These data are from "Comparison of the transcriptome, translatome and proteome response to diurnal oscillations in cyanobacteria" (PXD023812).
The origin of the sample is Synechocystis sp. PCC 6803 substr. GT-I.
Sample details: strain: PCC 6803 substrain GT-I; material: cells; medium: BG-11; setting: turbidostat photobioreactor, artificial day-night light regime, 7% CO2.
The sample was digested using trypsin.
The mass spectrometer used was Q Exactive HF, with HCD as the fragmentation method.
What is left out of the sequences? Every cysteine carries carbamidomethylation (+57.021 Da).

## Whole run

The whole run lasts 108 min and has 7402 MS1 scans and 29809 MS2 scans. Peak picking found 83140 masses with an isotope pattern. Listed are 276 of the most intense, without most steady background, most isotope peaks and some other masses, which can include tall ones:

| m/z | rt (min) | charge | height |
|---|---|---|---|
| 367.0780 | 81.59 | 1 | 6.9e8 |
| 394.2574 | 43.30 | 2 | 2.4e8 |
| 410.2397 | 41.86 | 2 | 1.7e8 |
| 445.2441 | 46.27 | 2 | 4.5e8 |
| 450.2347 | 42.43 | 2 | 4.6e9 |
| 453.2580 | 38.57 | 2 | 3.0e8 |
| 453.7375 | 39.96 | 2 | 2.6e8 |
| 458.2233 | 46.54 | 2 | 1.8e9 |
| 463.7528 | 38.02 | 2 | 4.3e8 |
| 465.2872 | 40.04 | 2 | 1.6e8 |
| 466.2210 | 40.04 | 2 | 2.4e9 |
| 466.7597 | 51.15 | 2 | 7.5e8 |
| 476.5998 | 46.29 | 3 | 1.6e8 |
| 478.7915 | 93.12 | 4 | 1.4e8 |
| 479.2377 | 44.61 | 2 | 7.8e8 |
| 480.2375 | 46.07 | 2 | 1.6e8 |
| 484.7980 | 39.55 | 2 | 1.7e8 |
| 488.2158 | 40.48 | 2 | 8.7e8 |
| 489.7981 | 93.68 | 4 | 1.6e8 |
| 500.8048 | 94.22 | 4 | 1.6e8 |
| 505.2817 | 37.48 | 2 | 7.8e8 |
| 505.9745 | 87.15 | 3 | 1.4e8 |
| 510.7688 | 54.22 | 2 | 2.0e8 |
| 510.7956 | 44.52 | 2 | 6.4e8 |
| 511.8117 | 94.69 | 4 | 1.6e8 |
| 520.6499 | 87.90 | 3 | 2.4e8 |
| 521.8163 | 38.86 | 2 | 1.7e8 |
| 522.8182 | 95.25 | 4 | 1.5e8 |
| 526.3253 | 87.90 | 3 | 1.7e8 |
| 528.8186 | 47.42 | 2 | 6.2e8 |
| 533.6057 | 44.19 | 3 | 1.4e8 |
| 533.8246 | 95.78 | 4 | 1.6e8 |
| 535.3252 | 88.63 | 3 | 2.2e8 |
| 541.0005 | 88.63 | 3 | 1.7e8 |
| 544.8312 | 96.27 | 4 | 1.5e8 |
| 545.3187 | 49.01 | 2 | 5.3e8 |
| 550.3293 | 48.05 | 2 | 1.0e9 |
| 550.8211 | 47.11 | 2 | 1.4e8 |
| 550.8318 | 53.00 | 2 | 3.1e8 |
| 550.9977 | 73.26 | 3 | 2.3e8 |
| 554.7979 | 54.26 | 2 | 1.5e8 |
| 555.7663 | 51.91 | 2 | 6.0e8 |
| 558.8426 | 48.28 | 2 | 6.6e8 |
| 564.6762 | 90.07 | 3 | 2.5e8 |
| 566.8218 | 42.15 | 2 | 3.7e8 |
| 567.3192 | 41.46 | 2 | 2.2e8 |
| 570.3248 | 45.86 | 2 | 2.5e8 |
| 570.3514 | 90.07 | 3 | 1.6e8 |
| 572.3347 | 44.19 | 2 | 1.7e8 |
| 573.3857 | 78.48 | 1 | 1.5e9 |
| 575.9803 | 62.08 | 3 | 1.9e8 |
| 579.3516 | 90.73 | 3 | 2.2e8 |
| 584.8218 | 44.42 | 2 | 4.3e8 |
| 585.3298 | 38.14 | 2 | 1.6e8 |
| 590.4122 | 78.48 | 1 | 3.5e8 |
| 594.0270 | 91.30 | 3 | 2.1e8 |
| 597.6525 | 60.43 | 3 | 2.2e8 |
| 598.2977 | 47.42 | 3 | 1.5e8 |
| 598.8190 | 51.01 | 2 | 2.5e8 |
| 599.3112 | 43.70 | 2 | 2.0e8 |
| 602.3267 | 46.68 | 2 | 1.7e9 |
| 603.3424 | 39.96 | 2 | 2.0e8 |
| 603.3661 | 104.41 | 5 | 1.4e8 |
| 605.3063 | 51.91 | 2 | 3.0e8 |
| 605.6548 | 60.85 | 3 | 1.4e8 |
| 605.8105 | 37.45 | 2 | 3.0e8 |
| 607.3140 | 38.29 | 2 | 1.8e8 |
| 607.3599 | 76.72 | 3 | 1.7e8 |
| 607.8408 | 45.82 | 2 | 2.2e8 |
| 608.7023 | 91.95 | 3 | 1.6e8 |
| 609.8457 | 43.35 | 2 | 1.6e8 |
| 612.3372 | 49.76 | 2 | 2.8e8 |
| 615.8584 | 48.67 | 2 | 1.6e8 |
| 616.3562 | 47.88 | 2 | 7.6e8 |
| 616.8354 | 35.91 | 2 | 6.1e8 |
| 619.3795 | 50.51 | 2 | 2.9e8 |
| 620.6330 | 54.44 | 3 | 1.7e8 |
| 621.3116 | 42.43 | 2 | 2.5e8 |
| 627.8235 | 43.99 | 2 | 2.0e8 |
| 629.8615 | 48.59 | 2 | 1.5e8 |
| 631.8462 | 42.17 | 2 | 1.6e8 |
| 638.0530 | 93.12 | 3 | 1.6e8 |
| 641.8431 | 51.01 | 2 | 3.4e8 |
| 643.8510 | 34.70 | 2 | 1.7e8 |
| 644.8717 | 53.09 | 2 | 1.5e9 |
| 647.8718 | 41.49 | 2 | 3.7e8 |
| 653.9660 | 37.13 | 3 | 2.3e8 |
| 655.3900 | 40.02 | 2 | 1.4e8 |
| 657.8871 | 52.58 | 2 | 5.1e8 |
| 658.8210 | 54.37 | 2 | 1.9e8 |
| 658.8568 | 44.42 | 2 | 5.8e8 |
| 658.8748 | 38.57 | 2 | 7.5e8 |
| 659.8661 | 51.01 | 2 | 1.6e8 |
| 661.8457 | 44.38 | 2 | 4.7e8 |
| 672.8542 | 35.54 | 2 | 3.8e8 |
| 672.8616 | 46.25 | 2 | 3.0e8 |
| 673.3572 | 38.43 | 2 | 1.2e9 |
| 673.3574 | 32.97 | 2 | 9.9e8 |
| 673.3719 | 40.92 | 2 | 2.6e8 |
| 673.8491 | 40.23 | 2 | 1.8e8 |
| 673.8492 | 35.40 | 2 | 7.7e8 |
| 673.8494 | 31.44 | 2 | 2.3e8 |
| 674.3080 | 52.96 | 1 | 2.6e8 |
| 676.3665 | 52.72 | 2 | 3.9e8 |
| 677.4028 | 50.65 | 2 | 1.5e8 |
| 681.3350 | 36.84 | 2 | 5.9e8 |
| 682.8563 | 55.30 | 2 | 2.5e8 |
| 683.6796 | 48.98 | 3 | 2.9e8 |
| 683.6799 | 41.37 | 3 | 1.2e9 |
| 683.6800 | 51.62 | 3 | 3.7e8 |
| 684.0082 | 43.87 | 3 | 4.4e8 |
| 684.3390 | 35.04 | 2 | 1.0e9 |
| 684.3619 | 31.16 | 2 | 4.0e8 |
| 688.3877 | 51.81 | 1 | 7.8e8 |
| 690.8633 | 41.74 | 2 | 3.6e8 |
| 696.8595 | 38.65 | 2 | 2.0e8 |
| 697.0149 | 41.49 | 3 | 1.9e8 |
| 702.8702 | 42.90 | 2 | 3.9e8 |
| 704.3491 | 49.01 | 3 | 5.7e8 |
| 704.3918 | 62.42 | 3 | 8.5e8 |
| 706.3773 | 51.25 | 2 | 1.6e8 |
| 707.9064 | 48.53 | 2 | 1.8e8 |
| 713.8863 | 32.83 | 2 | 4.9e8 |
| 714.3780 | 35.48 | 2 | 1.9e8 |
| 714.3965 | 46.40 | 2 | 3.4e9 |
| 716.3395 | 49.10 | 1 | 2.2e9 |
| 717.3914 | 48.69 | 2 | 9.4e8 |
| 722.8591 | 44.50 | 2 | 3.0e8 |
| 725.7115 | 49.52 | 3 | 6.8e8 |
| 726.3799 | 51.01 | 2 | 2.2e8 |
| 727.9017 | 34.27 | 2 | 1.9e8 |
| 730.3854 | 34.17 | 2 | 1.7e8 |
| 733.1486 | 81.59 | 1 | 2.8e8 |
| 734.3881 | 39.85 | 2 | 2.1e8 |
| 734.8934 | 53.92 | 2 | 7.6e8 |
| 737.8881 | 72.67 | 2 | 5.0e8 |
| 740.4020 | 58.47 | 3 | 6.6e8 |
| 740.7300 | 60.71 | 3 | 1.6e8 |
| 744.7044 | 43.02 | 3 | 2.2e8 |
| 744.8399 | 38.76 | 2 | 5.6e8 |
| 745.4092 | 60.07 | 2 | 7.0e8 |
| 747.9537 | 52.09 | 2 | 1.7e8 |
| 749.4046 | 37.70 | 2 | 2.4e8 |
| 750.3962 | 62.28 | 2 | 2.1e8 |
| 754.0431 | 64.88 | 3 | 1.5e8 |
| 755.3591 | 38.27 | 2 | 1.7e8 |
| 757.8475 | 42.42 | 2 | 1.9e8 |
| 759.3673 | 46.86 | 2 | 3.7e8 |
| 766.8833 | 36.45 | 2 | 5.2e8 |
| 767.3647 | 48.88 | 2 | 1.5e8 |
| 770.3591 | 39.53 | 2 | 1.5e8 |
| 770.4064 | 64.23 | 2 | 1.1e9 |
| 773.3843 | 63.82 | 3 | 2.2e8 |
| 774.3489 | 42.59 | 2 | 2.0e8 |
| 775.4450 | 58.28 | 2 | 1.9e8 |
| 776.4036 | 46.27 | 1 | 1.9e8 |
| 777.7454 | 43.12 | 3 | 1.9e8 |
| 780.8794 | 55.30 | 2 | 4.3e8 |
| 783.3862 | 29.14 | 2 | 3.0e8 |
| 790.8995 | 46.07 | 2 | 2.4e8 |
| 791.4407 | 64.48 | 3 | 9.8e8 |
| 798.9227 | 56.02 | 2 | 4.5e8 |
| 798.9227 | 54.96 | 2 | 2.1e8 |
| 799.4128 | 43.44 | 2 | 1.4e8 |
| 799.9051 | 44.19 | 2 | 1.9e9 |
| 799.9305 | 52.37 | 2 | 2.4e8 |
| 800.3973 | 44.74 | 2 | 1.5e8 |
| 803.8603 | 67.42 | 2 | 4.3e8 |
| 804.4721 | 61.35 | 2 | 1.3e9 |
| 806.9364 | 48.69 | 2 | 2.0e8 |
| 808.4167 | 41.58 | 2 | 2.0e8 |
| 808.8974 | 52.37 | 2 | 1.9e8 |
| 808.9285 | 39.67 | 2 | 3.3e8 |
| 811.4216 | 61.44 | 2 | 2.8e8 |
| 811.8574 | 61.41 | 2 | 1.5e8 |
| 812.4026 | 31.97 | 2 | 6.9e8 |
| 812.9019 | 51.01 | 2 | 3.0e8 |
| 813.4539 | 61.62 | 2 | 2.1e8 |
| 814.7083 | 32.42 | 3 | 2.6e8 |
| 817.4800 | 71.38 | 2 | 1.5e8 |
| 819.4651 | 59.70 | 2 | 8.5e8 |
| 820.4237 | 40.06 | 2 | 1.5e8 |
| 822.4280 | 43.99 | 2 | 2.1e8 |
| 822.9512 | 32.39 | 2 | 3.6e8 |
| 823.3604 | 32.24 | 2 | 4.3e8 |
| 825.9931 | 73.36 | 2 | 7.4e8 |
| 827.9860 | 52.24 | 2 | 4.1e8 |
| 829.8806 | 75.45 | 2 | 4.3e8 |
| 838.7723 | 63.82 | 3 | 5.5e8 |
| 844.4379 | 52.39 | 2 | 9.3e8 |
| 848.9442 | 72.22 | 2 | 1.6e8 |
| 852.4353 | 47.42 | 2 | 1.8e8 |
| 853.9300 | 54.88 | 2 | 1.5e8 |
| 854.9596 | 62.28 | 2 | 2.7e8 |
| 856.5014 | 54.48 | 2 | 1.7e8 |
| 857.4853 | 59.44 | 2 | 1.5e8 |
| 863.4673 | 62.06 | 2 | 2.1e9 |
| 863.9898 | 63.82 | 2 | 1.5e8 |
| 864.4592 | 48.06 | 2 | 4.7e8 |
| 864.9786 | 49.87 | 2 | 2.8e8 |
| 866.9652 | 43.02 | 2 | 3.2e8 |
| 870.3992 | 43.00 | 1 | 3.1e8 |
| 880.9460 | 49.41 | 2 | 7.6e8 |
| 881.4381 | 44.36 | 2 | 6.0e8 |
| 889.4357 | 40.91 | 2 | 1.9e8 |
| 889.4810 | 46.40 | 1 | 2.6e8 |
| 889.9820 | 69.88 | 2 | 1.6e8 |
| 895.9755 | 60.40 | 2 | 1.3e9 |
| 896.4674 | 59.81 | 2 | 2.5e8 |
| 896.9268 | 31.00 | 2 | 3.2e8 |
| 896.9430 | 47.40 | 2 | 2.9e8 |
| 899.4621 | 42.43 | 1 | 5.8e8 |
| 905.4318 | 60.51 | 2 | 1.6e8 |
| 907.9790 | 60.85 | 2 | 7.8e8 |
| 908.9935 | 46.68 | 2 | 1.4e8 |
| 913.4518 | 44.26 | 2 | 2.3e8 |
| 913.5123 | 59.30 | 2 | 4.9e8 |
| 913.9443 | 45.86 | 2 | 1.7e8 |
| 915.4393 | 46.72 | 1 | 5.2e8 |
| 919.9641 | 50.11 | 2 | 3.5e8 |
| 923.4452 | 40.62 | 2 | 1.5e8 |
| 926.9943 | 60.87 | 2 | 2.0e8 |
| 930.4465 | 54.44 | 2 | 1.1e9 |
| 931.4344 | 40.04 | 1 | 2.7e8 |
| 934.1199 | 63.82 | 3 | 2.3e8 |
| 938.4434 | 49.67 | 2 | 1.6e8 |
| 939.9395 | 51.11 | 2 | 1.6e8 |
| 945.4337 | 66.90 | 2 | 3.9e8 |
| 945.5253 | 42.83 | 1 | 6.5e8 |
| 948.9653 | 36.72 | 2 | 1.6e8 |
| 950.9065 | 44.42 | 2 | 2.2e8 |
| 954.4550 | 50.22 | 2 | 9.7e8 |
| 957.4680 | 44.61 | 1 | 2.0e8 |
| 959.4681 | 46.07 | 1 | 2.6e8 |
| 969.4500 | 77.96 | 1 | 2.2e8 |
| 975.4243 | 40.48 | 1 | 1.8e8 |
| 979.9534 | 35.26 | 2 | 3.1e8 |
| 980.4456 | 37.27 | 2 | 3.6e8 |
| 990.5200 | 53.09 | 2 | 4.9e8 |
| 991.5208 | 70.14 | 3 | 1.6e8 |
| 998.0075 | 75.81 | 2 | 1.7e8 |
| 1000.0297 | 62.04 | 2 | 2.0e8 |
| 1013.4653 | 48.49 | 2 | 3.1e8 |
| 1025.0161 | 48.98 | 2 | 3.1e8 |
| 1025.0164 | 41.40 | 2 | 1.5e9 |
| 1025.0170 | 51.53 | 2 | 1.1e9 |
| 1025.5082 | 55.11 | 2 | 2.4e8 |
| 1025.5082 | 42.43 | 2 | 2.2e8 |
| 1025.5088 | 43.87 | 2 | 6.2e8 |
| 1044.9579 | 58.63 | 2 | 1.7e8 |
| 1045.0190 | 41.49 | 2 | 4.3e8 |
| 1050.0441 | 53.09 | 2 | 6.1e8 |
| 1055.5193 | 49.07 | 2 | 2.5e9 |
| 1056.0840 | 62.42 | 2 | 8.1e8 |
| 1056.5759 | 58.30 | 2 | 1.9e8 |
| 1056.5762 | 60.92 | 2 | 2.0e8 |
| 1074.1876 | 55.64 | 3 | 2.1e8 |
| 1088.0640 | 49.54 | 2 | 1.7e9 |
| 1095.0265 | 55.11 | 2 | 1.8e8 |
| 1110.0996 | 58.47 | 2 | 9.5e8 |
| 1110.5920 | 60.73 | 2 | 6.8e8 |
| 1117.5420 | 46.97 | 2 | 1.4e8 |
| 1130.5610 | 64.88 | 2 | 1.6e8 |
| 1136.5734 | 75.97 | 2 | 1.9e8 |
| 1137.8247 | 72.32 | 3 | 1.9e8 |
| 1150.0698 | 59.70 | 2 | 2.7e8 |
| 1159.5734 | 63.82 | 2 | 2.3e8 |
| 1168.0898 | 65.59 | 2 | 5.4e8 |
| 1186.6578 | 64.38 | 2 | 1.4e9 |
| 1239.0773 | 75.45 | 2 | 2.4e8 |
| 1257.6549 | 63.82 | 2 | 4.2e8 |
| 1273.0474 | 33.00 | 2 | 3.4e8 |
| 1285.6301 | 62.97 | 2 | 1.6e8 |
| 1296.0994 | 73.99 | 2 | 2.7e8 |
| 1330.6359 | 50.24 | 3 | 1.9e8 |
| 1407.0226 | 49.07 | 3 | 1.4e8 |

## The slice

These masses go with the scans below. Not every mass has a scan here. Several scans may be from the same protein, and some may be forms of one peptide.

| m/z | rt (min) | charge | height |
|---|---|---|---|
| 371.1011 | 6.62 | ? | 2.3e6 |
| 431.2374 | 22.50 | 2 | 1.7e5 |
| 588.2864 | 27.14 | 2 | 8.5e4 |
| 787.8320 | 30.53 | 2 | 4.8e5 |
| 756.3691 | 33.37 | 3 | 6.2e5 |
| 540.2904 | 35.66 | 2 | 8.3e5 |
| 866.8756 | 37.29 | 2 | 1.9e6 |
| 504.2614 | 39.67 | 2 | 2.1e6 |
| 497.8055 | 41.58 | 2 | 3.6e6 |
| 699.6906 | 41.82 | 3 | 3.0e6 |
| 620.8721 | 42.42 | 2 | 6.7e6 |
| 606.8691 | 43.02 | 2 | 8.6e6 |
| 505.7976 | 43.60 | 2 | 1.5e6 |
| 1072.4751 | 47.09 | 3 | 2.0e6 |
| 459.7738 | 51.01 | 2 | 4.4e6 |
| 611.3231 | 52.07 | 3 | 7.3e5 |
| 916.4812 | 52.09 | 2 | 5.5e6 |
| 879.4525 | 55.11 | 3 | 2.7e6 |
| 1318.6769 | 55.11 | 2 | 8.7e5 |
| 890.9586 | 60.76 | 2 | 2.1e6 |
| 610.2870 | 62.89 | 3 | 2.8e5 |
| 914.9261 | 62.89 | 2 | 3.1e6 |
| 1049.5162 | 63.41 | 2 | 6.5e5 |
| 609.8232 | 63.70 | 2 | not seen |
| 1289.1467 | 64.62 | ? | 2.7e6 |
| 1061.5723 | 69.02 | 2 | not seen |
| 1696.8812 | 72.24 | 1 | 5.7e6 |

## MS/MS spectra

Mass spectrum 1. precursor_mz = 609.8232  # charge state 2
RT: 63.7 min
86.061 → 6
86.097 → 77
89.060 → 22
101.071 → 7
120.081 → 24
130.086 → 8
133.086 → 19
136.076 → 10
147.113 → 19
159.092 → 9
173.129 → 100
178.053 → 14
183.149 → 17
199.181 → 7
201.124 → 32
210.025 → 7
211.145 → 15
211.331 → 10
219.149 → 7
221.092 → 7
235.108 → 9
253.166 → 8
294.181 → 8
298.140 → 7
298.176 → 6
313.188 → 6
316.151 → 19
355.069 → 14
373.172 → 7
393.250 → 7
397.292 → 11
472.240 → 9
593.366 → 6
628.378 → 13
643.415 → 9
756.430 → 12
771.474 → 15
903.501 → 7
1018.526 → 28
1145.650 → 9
Interpretation: SLDFYSLVFK
Estimated probability: 99%
Assignments: y1 (147.113) | y2 (294.181) | y3 (393.250) | y5 (593.366) | y6 (756.430) | y7 (903.501) | y8 (1018.526) | b2 (201.124) | b3 (316.151) | y1-NH3 (130.086) | b3-H2O (298.140) | a2 (173.129) | immonium L/I (86.097) | immonium F (120.081) | immonium Y (136.076)

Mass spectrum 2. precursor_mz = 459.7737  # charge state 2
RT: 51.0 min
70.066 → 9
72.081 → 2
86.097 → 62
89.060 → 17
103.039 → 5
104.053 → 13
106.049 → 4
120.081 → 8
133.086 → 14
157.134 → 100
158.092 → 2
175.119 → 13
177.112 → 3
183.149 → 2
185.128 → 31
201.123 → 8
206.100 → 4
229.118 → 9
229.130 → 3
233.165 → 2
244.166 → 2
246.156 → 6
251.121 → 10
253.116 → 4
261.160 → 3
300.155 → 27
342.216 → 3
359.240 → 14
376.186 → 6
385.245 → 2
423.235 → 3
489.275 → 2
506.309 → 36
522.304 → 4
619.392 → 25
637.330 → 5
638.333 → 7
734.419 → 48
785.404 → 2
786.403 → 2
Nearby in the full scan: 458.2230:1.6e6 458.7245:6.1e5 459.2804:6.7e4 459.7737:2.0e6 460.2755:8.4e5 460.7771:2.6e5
Interpretation: ALDLFLAR
Estimated probability: 99%
Assignments: y1 (175.119) | y2 (246.156) | y3 (359.240) | y4 (506.309) | y5 (619.392) | y6 (734.419) | b2 (185.128) | b3 (300.155) | y1-NH3 (158.092) | y2-NH3 (229.130) | y3-NH3 (342.216) | a2 (157.134) | int(LD-CO) (201.123) | int(LD) (229.118) | int(LF-CO) (233.165) | int(LF) (261.160) | int(DLF) (376.186) | immonium L/I (86.097) | immonium F (120.081)

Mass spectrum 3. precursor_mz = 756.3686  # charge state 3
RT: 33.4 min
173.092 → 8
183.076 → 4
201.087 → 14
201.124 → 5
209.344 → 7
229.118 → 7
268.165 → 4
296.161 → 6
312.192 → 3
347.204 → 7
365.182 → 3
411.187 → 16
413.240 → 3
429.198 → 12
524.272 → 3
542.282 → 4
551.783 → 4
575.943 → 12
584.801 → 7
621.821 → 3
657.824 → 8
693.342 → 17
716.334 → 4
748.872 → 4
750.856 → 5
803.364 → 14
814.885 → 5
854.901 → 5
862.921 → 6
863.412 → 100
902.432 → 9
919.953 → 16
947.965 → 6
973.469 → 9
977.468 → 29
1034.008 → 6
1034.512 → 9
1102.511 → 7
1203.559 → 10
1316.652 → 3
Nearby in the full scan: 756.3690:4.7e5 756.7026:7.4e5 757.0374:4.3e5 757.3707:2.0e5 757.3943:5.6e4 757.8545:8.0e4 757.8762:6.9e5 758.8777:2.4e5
Interpretation: EAIDLPQDAPN(+0.98)RQEVQDTAR
Estimated probability: 95%
Assignments: y3 (347.204) | y9++ (551.783) | y11++ (657.824) | y12++ (693.342) | y13++ (750.856) | y14++ (814.885) | y15++ (863.412) | y16++ (919.953) | y17++ (977.468) | y18++ (1034.008) | b2 (201.087) | b4 (429.198) | b5 (542.282) | y15-NH3++ (854.901) | b2-H2O (183.076) | b3-H2O (296.161) | b4-H2O (411.187) | b5-H2O (524.272) | a2 (173.092) | int(ID-CO) (201.124) | int(ID) (229.118) | int(AIDL) (413.240) | y18++ 13C (1034.512)

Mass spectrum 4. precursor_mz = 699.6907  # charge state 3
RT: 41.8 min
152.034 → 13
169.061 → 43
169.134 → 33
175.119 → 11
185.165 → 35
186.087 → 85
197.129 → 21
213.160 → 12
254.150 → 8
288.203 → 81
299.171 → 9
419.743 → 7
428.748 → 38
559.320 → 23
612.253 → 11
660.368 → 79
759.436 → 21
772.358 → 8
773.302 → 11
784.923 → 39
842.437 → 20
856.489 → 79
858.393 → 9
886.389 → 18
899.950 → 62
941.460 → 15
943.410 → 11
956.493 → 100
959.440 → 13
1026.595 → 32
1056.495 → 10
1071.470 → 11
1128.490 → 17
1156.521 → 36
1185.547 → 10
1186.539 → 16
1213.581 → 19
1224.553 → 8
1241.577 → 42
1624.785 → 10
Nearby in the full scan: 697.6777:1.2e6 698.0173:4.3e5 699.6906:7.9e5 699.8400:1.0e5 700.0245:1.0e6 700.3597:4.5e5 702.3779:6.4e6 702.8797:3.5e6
Interpretation: GQLDDSRPSN(+0.98)GLPVTGVDLR
Estimated probability: 95%
Assignments: y1 (175.119) | y2 (288.203) | y5 (559.320) | y6 (660.368) | y7 (759.436) | y8 (856.489) | y8++ (428.748) | y10 (1026.595) | y15++ (784.923) | y16++ (842.437) | y17++ (899.950) | y18++ (956.493) | b2 (186.087) | b3 (299.171) | b7 (772.358) | b10 (1071.470) | b11 (1128.490) | b12 (1241.577) | y8-H2O++ (419.743) | b2-NH3 (169.061) | b12-NH3 (1224.553) | a12 (1213.581) | int(PV-CO) (169.134) | int(PV) (197.129)

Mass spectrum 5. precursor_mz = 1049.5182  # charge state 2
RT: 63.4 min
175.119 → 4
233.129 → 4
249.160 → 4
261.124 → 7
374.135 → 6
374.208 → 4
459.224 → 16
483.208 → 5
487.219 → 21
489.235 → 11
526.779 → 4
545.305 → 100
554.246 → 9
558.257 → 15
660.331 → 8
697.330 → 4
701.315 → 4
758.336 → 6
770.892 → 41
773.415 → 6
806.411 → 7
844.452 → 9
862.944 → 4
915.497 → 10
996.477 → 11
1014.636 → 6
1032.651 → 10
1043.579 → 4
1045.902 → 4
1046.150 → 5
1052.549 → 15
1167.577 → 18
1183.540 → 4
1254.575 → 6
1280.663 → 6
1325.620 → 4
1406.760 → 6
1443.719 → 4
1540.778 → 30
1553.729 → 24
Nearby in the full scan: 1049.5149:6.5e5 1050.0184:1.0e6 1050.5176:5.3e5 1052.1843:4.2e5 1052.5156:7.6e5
Interpretation: (-17.03)-QFDLAPYIDHAALDPATTR
Estimated probability: 99%
Assignments: y1 (175.119) | y5 (545.305) | y6 (660.331) | y7 (773.415) | y8 (844.452) | y9 (915.497) | y10 (1052.549) | y10++ (526.779) | y11 (1167.577) | y12 (1280.663) | y13 (1443.719) | y14 (1540.778) | y14++ (770.892) | y15++ (806.411) | b3 (374.135) | b4 (487.219) | b5 (558.257) | b10 (1183.540) | b11 (1254.575) | b12 (1325.620) | b14 (1553.729) | a4 (459.224) | int(PY-CO) (233.129) | int(PY) (261.124) | int(PYI) (374.208) | int(PYID) (489.235) | int(PYIDHA) (697.330)

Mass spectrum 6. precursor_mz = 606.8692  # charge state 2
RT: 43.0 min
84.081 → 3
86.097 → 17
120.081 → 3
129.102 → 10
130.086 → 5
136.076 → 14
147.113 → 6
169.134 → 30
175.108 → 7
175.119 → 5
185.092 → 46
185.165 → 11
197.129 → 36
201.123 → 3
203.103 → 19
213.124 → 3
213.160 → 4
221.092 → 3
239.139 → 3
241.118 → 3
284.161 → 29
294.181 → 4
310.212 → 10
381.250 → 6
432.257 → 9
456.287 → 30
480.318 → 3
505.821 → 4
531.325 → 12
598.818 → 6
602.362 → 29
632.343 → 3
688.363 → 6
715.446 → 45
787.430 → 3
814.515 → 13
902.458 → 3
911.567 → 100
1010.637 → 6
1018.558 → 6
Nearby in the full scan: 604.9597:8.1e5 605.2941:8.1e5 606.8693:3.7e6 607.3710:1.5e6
Interpretation: TTVPVIAVSAVR
Estimated probability: 99%
Assignments: y1 (175.119) | y4 (432.257) | y5 (531.325) | y6 (602.362) | y7 (715.446) | y8 (814.515) | y9 (911.567) | y9++ (456.287) | y10 (1010.637) | y10++ (505.821) | b2 (203.103) | b2-H2O (185.092) | b3-H2O (284.161) | a2 (175.108) | int(VP-CO) (169.134) | int(VI-CO) (185.165) | int(VP) (197.129) | int(TV) (201.123) | int(VI) (213.160) | int(PVI) (310.212) | int(PVIA) (381.250) | int(PVIAV) (480.318) | immonium L/I (86.097)

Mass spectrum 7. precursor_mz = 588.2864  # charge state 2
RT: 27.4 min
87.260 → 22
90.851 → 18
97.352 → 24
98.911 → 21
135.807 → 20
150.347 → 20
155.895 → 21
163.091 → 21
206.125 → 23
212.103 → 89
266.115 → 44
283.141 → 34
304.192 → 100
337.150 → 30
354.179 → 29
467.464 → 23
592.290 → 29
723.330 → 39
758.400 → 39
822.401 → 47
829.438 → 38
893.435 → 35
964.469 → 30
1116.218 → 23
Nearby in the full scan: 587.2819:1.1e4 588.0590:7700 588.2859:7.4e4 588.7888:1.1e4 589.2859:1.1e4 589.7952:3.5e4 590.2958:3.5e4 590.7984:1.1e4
Interpretation: NPAAVMGNM(+15.99)VR
Estimated probability: 98%
Assignments: y5 (592.290) | y6 (723.330) | y7 (822.401) | y8 (893.435) | y9 (964.469) | b2 (212.103) | b3 (283.141) | b4 (354.179) | y7-CH4SO (758.400) | y8-CH4SO (829.438) | b3-NH3 (266.115) | b4-NH3 (337.150)

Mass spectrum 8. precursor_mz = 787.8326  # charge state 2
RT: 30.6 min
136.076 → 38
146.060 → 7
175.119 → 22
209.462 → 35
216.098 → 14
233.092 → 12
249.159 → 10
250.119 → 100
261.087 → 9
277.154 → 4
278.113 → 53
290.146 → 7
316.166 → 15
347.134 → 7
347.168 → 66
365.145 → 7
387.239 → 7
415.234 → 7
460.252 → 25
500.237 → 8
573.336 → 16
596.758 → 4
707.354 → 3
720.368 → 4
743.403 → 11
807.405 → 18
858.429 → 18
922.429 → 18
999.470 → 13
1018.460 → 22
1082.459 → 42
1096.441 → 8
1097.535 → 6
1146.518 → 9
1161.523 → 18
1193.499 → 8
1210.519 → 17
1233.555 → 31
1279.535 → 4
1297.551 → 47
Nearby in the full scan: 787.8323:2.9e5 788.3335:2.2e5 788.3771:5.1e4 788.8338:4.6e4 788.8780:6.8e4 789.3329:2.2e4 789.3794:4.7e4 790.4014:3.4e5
Interpretation: NYSQCDSM(+15.99)LIGDR
Estimated probability: 99%
Assignments: y1 (175.119) | y2 (290.146) | y3 (347.168) | y4 (460.252) | y5 (573.336) | y6 (720.368) | y7 (807.405) | y8 (922.429) | y9 (1082.459) | y10 (1210.519) | y11 (1297.551) | b2 (278.113) | b3 (365.145) | y7-CH4SO (743.403) | y8-CH4SO (858.429) | y9-CH4SO (1018.460) | y10-CH4SO (1146.518) | y10-NH3 (1193.499) | y10-H2O++ (596.758) | y11-CH4SO (1233.555) | y11-H2O (1279.535) | b2-NH3 (261.087) | b3-H2O (347.134) | a2 (250.119) | int(SQ) (216.098) | immonium Y (136.076)

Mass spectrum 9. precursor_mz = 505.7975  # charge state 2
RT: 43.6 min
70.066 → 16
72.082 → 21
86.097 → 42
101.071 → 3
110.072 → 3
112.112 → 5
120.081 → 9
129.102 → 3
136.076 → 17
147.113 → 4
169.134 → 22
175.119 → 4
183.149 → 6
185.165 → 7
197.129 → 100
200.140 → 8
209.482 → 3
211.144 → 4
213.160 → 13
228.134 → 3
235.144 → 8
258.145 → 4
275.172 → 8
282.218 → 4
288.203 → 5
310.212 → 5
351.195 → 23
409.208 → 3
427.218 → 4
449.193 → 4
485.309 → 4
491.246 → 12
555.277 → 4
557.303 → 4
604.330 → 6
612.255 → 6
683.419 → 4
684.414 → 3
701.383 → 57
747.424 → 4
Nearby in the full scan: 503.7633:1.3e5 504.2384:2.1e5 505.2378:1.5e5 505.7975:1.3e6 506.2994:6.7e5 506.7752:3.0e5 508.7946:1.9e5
Interpretation: (+26.02)-LGIPLSEQK
Estimated probability: 85%
Also possible: other - 15%
Assignments: y1 (147.113) | y2 (275.172) | y4 (491.246) | y5 (604.330) | y6 (701.383) | y6++ (351.195) | b2 (197.129) | b3 (310.212) | y1-H2O (129.102) | y2-NH3 (258.145) | a1 (112.112) | a2 (169.134) | a3 (282.218) | int(IP-CO) (183.149) | int(IP) (211.144) | int(PLSE) (427.218) | int(PLSEQ) (555.277) | immonium P (70.066) | immonium L/I (86.097) | immonium Q (101.071)

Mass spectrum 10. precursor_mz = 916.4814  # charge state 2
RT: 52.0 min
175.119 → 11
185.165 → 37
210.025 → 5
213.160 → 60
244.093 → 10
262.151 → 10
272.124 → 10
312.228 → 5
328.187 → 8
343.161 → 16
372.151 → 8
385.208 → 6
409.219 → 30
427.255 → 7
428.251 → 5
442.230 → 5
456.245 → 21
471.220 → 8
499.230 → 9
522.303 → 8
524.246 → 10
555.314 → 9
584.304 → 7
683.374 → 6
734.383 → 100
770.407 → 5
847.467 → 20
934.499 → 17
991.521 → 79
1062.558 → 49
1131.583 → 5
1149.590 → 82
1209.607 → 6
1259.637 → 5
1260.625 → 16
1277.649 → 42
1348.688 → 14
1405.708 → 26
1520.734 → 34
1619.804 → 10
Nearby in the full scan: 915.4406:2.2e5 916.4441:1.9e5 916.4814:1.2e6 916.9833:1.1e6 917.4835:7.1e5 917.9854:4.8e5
Interpretation: VLVDGAQSAGSLPLDFSR
Estimated probability: 99%
Assignments: y1 (175.119) | y2 (262.151) | y3 (409.219) | y4 (524.246) | y6 (734.383) | y7 (847.467) | y8 (934.499) | y9 (991.521) | y10 (1062.558) | y11 (1149.590) | y12 (1277.649) | y13 (1348.688) | y14 (1405.708) | y15 (1520.734) | y16 (1619.804) | b2 (213.160) | b3 (312.228) | b4 (427.255) | b6 (555.314) | b7 (683.374) | b8 (770.407) | y11-H2O (1131.583) | y12-H2O (1259.637) | y12-NH3 (1260.625) | a2 (185.165) | int(DGA) (244.093) | int(VDG) (272.124) | int(LVD) (328.187) | int(VDGA) (343.161) | int(DGAQ) (372.151) | int(LVDG) (385.208)

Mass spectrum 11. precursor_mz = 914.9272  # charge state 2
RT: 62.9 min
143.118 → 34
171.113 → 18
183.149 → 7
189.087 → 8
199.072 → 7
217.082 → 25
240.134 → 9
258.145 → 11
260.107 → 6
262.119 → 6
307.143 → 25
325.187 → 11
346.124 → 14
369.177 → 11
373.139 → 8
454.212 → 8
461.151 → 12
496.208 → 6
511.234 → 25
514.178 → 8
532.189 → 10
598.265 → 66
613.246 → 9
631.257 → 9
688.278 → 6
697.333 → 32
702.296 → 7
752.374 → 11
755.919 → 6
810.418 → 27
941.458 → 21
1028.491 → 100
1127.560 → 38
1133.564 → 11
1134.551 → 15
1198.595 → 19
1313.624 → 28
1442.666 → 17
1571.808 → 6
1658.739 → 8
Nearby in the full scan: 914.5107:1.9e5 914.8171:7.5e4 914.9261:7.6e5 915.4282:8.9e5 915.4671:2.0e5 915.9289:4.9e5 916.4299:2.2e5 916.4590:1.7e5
Interpretation: GISEEDAVSMLVSGFCK
Estimated probability: 99%
Assignments: y2 (307.143) | y3 (454.212) | y4 (511.234) | y5 (598.265) | y6 (697.333) | y7 (810.418) | y8 (941.458) | y9 (1028.491) | y10 (1127.560) | y11 (1198.595) | y12 (1313.624) | y13 (1442.666) | y15 (1658.739) | b2 (171.113) | b3 (258.145) | b6 (631.257) | b7 (702.296) | b3-H2O (240.134) | b4-H2O (369.177) | b6-H2O (613.246) | a2 (143.118) | int(SE-CO) (189.087) | int(SE-H2O) (199.072) | int(SE) (217.082) | int(SEE) (346.124) | int(SEED) (461.151)

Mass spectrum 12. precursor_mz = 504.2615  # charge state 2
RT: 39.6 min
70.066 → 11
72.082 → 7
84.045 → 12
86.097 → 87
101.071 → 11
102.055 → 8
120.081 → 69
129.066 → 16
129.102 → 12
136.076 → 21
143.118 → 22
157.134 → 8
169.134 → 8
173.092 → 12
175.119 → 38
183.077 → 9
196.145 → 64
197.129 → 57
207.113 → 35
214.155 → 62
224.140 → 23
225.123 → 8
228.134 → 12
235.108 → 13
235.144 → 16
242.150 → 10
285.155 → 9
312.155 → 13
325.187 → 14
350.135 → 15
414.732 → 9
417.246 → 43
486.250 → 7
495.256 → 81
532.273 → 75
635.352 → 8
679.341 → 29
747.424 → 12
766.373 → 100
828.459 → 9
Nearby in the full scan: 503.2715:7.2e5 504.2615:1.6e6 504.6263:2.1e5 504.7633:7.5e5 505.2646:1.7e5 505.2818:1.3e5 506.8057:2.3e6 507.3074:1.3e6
Interpretation: QISFDIER
Estimated probability: 99%
Assignments: y1 (175.119) | y3 (417.246) | y4 (532.273) | y5 (679.341) | y6 (766.373) | b2 (242.150) | b2-H2O (224.140) | b2-NH3 (225.123) | b3-NH3 (312.155) | a1 (101.071) | a2 (214.155) | precursor-H2O++ (495.256) | int(SF-CO) (207.113) | int(SF) (235.108) | int(SFD) (350.135) | immonium E-H2O (84.045) | immonium L/I (86.097) | immonium E (102.055) | immonium F (120.081)

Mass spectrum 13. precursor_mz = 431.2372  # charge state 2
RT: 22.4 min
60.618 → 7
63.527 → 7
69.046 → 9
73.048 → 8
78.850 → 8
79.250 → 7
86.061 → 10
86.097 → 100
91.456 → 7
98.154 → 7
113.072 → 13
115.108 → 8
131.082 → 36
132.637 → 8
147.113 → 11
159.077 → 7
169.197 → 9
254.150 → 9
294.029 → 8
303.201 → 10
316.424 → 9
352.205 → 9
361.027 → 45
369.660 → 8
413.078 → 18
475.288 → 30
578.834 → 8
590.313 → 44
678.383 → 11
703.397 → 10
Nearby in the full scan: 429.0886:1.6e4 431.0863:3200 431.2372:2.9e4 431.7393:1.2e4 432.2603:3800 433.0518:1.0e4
Interpretation: GTLDATGVK
Estimated probability: 99%
Assignments: y1 (147.113) | y3 (303.201) | y5 (475.288) | y6 (590.313) | y7 (703.397) | y7++ (352.205) | b2 (159.077) | b3-H2O (254.150) | a2 (131.082) | immonium L/I (86.097)

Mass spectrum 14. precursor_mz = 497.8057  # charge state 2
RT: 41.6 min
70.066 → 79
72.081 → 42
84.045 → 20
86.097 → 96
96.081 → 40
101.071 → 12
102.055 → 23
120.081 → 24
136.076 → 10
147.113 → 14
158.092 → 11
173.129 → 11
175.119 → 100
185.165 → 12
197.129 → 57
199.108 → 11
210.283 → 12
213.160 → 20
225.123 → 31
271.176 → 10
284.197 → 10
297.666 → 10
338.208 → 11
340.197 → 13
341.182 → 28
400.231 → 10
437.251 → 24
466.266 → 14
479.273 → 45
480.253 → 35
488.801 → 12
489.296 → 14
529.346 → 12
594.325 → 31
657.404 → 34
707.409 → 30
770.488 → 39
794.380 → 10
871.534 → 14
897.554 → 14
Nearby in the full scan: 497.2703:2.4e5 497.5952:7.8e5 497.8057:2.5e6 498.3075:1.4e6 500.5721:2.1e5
Interpretation: (+26.02)-PTIQQLIR
Estimated probability: 85%
Also possible: other - 15%
Assignments: y1 (175.119) | y4 (529.346) | y5 (657.404) | y6 (770.488) | y7 (871.534) | b2 (225.123) | b3 (338.208) | b4 (466.266) | b5 (594.325) | b6 (707.409) | y1-NH3 (158.092) | y2-NH3 (271.176) | a1 (96.081) | a2 (197.129) | precursor-H2O++ (488.801) | precursor-NH3++ (489.296) | immonium P (70.066) | immonium Q-NH3 (84.045) | immonium L/I (86.097) | immonium Q (101.071)

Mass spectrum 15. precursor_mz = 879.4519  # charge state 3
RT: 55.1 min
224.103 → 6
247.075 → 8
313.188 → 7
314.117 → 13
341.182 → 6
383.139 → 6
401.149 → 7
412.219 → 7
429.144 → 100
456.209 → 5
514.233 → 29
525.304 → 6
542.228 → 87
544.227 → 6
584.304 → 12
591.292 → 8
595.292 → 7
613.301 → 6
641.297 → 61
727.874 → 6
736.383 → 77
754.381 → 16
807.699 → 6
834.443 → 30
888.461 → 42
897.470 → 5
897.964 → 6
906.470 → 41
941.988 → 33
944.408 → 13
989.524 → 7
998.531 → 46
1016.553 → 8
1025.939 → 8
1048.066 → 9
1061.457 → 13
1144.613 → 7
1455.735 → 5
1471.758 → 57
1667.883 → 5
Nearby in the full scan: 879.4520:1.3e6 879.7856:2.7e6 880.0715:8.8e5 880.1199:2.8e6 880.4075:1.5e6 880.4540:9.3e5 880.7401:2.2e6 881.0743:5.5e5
Interpretation: (-17.03)-QAMDLVLAGSPVPTEQKPSIGCNIK
Estimated probability: 99%
Assignments: y5 (591.292) | y8 (888.461) | y9 (1016.553) | y10 (1144.613) | y13 (1471.758) | y13++ (736.383) | y15 (1667.883) | y15++ (834.443) | y17++ (906.470) | y18++ (941.988) | y19++ (998.531) | y20++ (1048.066) | b3 (314.117) | b4 (429.144) | b5 (542.228) | b6 (641.297) | b7 (754.381) | y13-NH3++ (727.874) | y17-H2O++ (897.470) | y17-NH3++ (897.964) | y19-H2O++ (989.524) | a4 (401.149) | a5 (514.233) | a6 (613.301) | int(MD) (247.075) | int(KPS) (313.188) | int(GSPV) (341.182) | int(PTEQ) (456.209) | int(PTEQK) (584.304)

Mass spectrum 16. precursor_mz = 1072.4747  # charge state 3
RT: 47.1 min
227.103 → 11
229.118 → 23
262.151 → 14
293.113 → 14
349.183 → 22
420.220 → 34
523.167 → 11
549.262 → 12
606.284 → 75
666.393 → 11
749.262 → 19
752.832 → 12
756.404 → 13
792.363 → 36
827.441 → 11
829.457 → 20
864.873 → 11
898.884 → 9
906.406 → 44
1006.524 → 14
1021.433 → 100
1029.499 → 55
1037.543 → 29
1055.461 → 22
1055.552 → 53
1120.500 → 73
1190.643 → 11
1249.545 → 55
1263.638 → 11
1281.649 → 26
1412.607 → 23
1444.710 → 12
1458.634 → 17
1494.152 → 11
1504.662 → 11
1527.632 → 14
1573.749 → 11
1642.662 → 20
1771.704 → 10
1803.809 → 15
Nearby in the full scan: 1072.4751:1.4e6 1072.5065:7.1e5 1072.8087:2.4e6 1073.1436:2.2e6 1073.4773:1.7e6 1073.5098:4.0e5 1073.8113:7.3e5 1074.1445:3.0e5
Interpretation: EVAPLRYPEPEYEDDYEVDNWGEASSR
Estimated probability: 99%
Assignments: y2 (262.151) | y3 (349.183) | y4 (420.220) | y5 (549.262) | y6 (606.284) | y7 (792.363) | y8 (906.406) | y9 (1021.433) | y10 (1120.500) | y11 (1249.545) | y12 (1412.607) | y13 (1527.632) | y14 (1642.662) | y15 (1771.704) | y24++ (1458.634) | y25++ (1494.152) | b2 (229.118) | b6 (666.393) | b7 (829.457) | b9 (1055.552) | b11 (1281.649) | b12 (1444.710) | b13 (1573.749) | b15 (1803.809) | b9-H2O (1037.543) | b11-H2O (1263.638) | int(PE) (227.103) | int(EY) (293.113) | int(YEDD) (523.167) | int(PEYEDD) (749.262) | int(PLRYPE) (756.404)

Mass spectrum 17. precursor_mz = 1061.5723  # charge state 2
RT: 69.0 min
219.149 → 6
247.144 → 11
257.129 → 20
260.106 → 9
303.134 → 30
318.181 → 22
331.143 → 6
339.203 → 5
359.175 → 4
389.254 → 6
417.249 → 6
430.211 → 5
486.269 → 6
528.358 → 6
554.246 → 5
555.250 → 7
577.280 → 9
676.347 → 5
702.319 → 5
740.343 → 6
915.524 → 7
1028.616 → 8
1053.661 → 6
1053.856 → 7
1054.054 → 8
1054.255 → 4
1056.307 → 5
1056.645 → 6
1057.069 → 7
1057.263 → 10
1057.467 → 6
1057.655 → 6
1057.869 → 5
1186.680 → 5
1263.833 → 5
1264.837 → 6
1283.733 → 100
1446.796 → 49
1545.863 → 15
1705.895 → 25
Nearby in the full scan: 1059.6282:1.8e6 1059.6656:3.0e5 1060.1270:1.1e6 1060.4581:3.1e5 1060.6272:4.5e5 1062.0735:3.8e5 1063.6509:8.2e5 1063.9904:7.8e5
Interpretation: FVAVCVYPSALSQAVELLR
Estimated probability: 99%
Assignments: y8 (915.524) | y9 (1028.616) | y11 (1186.680) | y12 (1283.733) | y13 (1446.796) | y14 (1545.863) | y15 (1705.895) | b2 (247.144) | b3 (318.181) | b4 (417.249) | b5 (577.280) | b6 (676.347) | a2 (219.149) | a4 (389.254) | int(VC) (260.106) | int(AVC) (331.143) | int(VCV) (359.175) | int(VAVC) (430.211)

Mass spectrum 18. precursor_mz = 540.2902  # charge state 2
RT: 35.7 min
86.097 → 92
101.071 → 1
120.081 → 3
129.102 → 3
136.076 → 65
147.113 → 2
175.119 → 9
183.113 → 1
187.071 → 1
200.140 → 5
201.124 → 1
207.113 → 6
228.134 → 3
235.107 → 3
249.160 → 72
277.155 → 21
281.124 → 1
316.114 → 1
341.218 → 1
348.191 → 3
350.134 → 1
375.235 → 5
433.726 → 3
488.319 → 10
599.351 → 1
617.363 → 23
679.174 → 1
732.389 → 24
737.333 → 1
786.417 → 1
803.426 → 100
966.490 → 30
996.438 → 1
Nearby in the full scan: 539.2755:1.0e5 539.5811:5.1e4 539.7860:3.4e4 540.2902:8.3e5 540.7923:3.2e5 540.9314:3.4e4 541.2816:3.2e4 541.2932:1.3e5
Interpretation: IYADELTVR
Estimated probability: 99%
Assignments: y1 (175.119) | y3 (375.235) | y4 (488.319) | y5 (617.363) | y6 (732.389) | y7 (803.426) | y8 (966.490) | b2 (277.155) | b3 (348.191) | y5-H2O (599.351) | a2 (249.160) | int(TV-H2O) (183.113) | int(AD) (187.071) | int(TV) (201.124) | int(YA-CO) (207.113) | int(YA) (235.107) | int(ADE) (316.114) | int(YAD) (350.134) | immonium L/I (86.097) | immonium Y (136.076)

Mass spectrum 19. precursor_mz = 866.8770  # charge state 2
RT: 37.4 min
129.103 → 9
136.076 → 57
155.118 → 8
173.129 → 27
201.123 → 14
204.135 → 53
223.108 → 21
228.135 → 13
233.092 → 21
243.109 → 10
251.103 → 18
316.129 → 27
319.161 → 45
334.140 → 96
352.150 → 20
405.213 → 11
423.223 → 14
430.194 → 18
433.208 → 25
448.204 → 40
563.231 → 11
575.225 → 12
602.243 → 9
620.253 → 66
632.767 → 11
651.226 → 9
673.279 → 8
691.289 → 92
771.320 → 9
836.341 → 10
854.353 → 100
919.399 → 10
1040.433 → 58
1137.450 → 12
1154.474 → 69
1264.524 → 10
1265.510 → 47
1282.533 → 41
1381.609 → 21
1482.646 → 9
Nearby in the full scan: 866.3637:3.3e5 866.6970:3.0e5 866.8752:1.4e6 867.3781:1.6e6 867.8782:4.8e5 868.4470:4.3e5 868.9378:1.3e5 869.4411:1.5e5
Interpretation: YSTVQNWYAGDEN(+0.98)GK
Estimated probability: 99%
Assignments: y2 (204.135) | y3 (319.161) | y4 (448.204) | y5 (563.231) | y6 (620.253) | y7 (691.289) | y8 (854.353) | y9 (1040.433) | y10 (1154.474) | y11 (1282.533) | y12 (1381.609) | y13 (1482.646) | b2 (251.103) | b3 (352.150) | y1-H2O (129.103) | y4-H2O (430.194) | y6-H2O (602.243) | y7-H2O (673.279) | y8-H2O (836.341) | y10-NH3 (1137.450) | y11-H2O (1264.524) | y11-NH3 (1265.510) | y11-H2O++ (632.767) | b2-H2O (233.092) | b3-H2O (334.140) | b4-H2O (433.208) | a2 (223.108) | int(TV-CO) (173.129) | int(TV) (201.123) | int(VQ) (228.135) | int(QN) (243.109) | immonium Y (136.076)

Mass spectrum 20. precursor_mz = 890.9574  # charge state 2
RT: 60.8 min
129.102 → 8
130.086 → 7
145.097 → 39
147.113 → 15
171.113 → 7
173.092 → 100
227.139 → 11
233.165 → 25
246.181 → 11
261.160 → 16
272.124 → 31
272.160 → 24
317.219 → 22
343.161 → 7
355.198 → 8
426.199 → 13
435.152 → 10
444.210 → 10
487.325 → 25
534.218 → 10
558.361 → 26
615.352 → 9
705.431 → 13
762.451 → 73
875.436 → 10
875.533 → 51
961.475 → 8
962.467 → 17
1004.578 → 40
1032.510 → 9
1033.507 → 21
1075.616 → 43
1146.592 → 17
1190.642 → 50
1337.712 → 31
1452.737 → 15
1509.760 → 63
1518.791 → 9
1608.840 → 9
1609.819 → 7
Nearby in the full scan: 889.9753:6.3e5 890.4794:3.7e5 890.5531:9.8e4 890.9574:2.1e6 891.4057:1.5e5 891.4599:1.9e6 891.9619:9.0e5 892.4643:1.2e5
Interpretation: TAVGDFDAELGFAGLAVK
Estimated probability: 99%
Assignments: y1 (147.113) | y2 (246.181) | y3 (317.219) | y5 (487.325) | y6 (558.361) | y7 (705.431) | y8 (762.451) | y9 (875.533) | y10 (1004.578) | y11 (1075.616) | y12 (1190.642) | y13 (1337.712) | y14 (1452.737) | y15 (1509.760) | y16 (1608.840) | b2 (173.092) | b3 (272.160) | b5 (444.210) | y1-H2O (129.102) | y1-NH3 (130.086) | b5-H2O (426.199) | a2 (145.097) | int(AV) (171.113) | int(VGD) (272.124) | int(AVGD) (343.161) | int(GDFD) (435.152)

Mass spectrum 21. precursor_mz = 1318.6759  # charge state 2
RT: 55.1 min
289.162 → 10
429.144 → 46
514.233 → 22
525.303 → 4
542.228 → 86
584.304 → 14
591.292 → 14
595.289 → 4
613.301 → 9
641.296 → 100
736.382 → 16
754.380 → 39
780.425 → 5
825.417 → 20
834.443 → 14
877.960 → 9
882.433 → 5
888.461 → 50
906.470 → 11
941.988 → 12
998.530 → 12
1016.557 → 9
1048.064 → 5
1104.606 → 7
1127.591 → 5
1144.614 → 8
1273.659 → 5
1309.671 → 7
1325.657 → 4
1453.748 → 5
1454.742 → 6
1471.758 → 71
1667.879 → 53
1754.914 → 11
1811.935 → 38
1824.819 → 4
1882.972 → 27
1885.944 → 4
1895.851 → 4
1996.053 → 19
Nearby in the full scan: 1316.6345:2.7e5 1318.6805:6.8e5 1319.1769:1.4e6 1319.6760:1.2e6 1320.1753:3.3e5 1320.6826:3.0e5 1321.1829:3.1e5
Same neutral mass as scan 15, at another charge and at about the same time. Recurring here: that scan's y13, y13++, y15, y15++, y17++, y18++, y19++ and y20++.
Interpretation: (-17.03)-QAMDLVLAGSPVPTEQKPSIGCNIK
Estimated probability: 99%
Assignments: y5 (591.292) | y8 (888.461) | y9 (1016.557) | y10 (1144.614) | y11 (1273.659) | y13 (1471.758) | y13++ (736.382) | y15 (1667.879) | y15++ (834.443) | y16 (1754.914) | y16++ (877.960) | y17 (1811.935) | y17++ (906.470) | y18 (1882.972) | y18++ (941.988) | y19 (1996.053) | y19++ (998.530) | y20++ (1048.064) | y21++ (1104.606) | b4 (429.144) | b5 (542.228) | b6 (641.296) | b7 (754.380) | b8 (825.417) | b9 (882.433) | y10-NH3 (1127.591) | y13-H2O (1453.748) | y13-NH3 (1454.742) | a5 (514.233) | a6 (613.301) | precursor-H2O++ (1309.671) | int(PTEQK) (584.304)

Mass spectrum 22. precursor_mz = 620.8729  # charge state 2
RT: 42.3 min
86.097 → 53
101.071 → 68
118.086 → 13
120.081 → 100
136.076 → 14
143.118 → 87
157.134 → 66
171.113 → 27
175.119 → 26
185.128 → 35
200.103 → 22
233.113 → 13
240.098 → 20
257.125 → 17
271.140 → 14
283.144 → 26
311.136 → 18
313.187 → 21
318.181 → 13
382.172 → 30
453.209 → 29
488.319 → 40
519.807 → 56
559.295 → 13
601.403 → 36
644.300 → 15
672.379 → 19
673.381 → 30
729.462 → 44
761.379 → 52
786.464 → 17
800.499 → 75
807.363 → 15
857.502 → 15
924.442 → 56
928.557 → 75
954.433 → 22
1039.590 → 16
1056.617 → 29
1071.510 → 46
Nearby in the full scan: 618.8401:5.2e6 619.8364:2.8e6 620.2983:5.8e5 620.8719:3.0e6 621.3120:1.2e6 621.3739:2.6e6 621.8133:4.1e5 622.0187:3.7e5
Interpretation: ALQQAQLSLLR
Estimated probability: 99%
Assignments: y1 (175.119) | y4 (488.319) | y5 (601.403) | y6 (729.462) | y7 (800.499) | y8 (928.557) | y9 (1056.617) | b2 (185.128) | b3 (313.187) | y9-NH3 (1039.590) | y9-H2O++ (519.807) | a2 (157.134) | int(QA) (200.103) | int(QQ) (257.125) | immonium L/I (86.097) | immonium Q (101.071)
Probably co-isolated: GIFYGRVDTDV, 2+, precursor 621.31. Ions: y1 (118.086) | b2 (171.113) | y2 (233.113) | b3 (318.181) | y7 (761.379) | y8 (924.442) | y9 (1071.510)

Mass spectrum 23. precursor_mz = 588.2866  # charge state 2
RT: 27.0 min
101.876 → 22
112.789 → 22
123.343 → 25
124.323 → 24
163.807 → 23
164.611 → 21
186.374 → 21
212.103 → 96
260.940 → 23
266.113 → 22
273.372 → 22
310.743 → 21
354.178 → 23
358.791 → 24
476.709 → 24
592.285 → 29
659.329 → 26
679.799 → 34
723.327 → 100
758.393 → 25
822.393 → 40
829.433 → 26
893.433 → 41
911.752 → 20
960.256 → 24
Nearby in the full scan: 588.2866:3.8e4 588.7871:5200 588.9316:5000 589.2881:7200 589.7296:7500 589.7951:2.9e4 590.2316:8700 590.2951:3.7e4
The same precursor as scan 7 and at about the same time. Recurring here: scan 7's b2, b4, y5, y6, y7 and y8.
Interpretation: NPAAVMGNM(+15.99)VR
Estimated probability: 98%
Assignments: y5 (592.285) | y6 (723.327) | y7 (822.393) | y8 (893.433) | b2 (212.103) | b4 (354.178) | y6-CH4SO (659.329) | y7-CH4SO (758.393) | y8-CH4SO (829.433) | b3-NH3 (266.113)

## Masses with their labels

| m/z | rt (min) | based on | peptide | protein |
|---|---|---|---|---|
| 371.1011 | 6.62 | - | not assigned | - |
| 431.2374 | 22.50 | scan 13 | GTLDATGVK | rpsL |
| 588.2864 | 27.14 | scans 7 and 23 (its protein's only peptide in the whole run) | NPAAVMGNM(+15.99)VR | Slr1880 protein (P73647) (rests on one peptide) |
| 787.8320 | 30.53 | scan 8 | NYSQCDSM(+15.99)LIGDR | slr0074 |
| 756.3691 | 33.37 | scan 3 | EAIDLPQDAPN(+0.98)RQEVQDTAR | psb27 |
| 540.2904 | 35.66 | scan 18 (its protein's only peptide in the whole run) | IYADELTVR | Slr0031 protein (Q55449) (rests on one peptide) |
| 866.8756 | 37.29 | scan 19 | YSTVQNWYAGDEN(+0.98)GK | slr0074 |
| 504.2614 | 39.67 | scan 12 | QISFDIER | Slr1753 protein (P73032) |
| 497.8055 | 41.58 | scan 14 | (+26.02)-PTIQQLIR | rpsL |
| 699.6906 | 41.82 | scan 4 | GQLDDSRPSN(+0.98)GLPVTGVDLR | Sll1289 protein (P73178) |
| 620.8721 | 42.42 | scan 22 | ALQQAQLSLLR | Slr1753 protein (P73032) |
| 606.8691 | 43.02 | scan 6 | TTVPVIAVSAVR | Sll0572 protein (P74734) |
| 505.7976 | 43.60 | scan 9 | (+26.02)-LGIPLSEQK | slr0074 |
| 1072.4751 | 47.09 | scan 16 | EVAPLRYPEPEYEDDYEVDNWGEASSR | Slr1220 protein (P73463) |
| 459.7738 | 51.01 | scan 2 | ALDLFLAR | Sll0572 protein (P74734) |
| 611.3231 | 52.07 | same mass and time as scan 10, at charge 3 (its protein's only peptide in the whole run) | VLVDGAQSAGSLPLDFSR | cefD (rests on one peptide) |
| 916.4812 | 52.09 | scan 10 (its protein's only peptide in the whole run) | VLVDGAQSAGSLPLDFSR | cefD (rests on one peptide) |
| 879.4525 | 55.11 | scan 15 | (-17.03)-QAMDLVLAGSPVPTEQKPSIGCNIK | Sll1289 protein (P73178) |
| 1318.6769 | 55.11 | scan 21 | (-17.03)-QAMDLVLAGSPVPTEQKPSIGCNIK | Sll1289 protein (P73178) |
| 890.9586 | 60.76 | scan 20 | TAVGDFDAELGFAGLAVK | Slr1753 protein (P73032) |
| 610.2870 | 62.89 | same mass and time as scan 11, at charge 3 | GISEEDAVSMLVSGFCK | slr0074 |
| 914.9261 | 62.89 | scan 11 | GISEEDAVSMLVSGFCK | slr0074 |
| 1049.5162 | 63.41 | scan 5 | (-17.03)-QFDLAPYIDHAALDPATTR | deoC |
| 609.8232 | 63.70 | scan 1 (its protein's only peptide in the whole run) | SLDFYSLVFK | Sll0254 protein (P73872) (rests on one peptide) |
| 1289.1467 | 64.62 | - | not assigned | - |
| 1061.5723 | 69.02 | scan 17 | FVAVCVYPSALSQAVELLR | deoC |
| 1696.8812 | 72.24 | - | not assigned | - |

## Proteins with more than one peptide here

- Scans 2 and 6: 2 peptides of Sll0572 protein (sll0572, P74734). These scans cover residues 138-149 and 452-459 of its 470 residues.
- Scans 4, 15 and 21: 2 peptides of Sll1289 protein (sll1289, P73178). These scans cover residues 138-182 of its 194 residues.
- Scans 5 and 17: 2 peptides of Deoxyribose-phosphate aldolase (deoC, P73618). These scans cover residues 6-24 and 39-57 of its 225 residues.
- Scans 8, 9, 11 and 19: 4 peptides of Iron-sulfur cluster assembly SufBD family protein slr0074 (slr0074, Q55790). These scans cover residues 111-119, 265-279, 386-398 and 437-453 of its 480 residues.
- Scans 12, 20 and 22: 3 peptides of Slr1753 protein (slr1753, P73032). These scans cover residues 1250-1257, 1632-1649 and 1687-1697 of its 1749 residues.
- Scans 13 and 14: 2 peptides of Small ribosomal subunit protein uS12 (rpsL, P74230). These scans cover residues 2-9 and 100-108 of its 126 residues.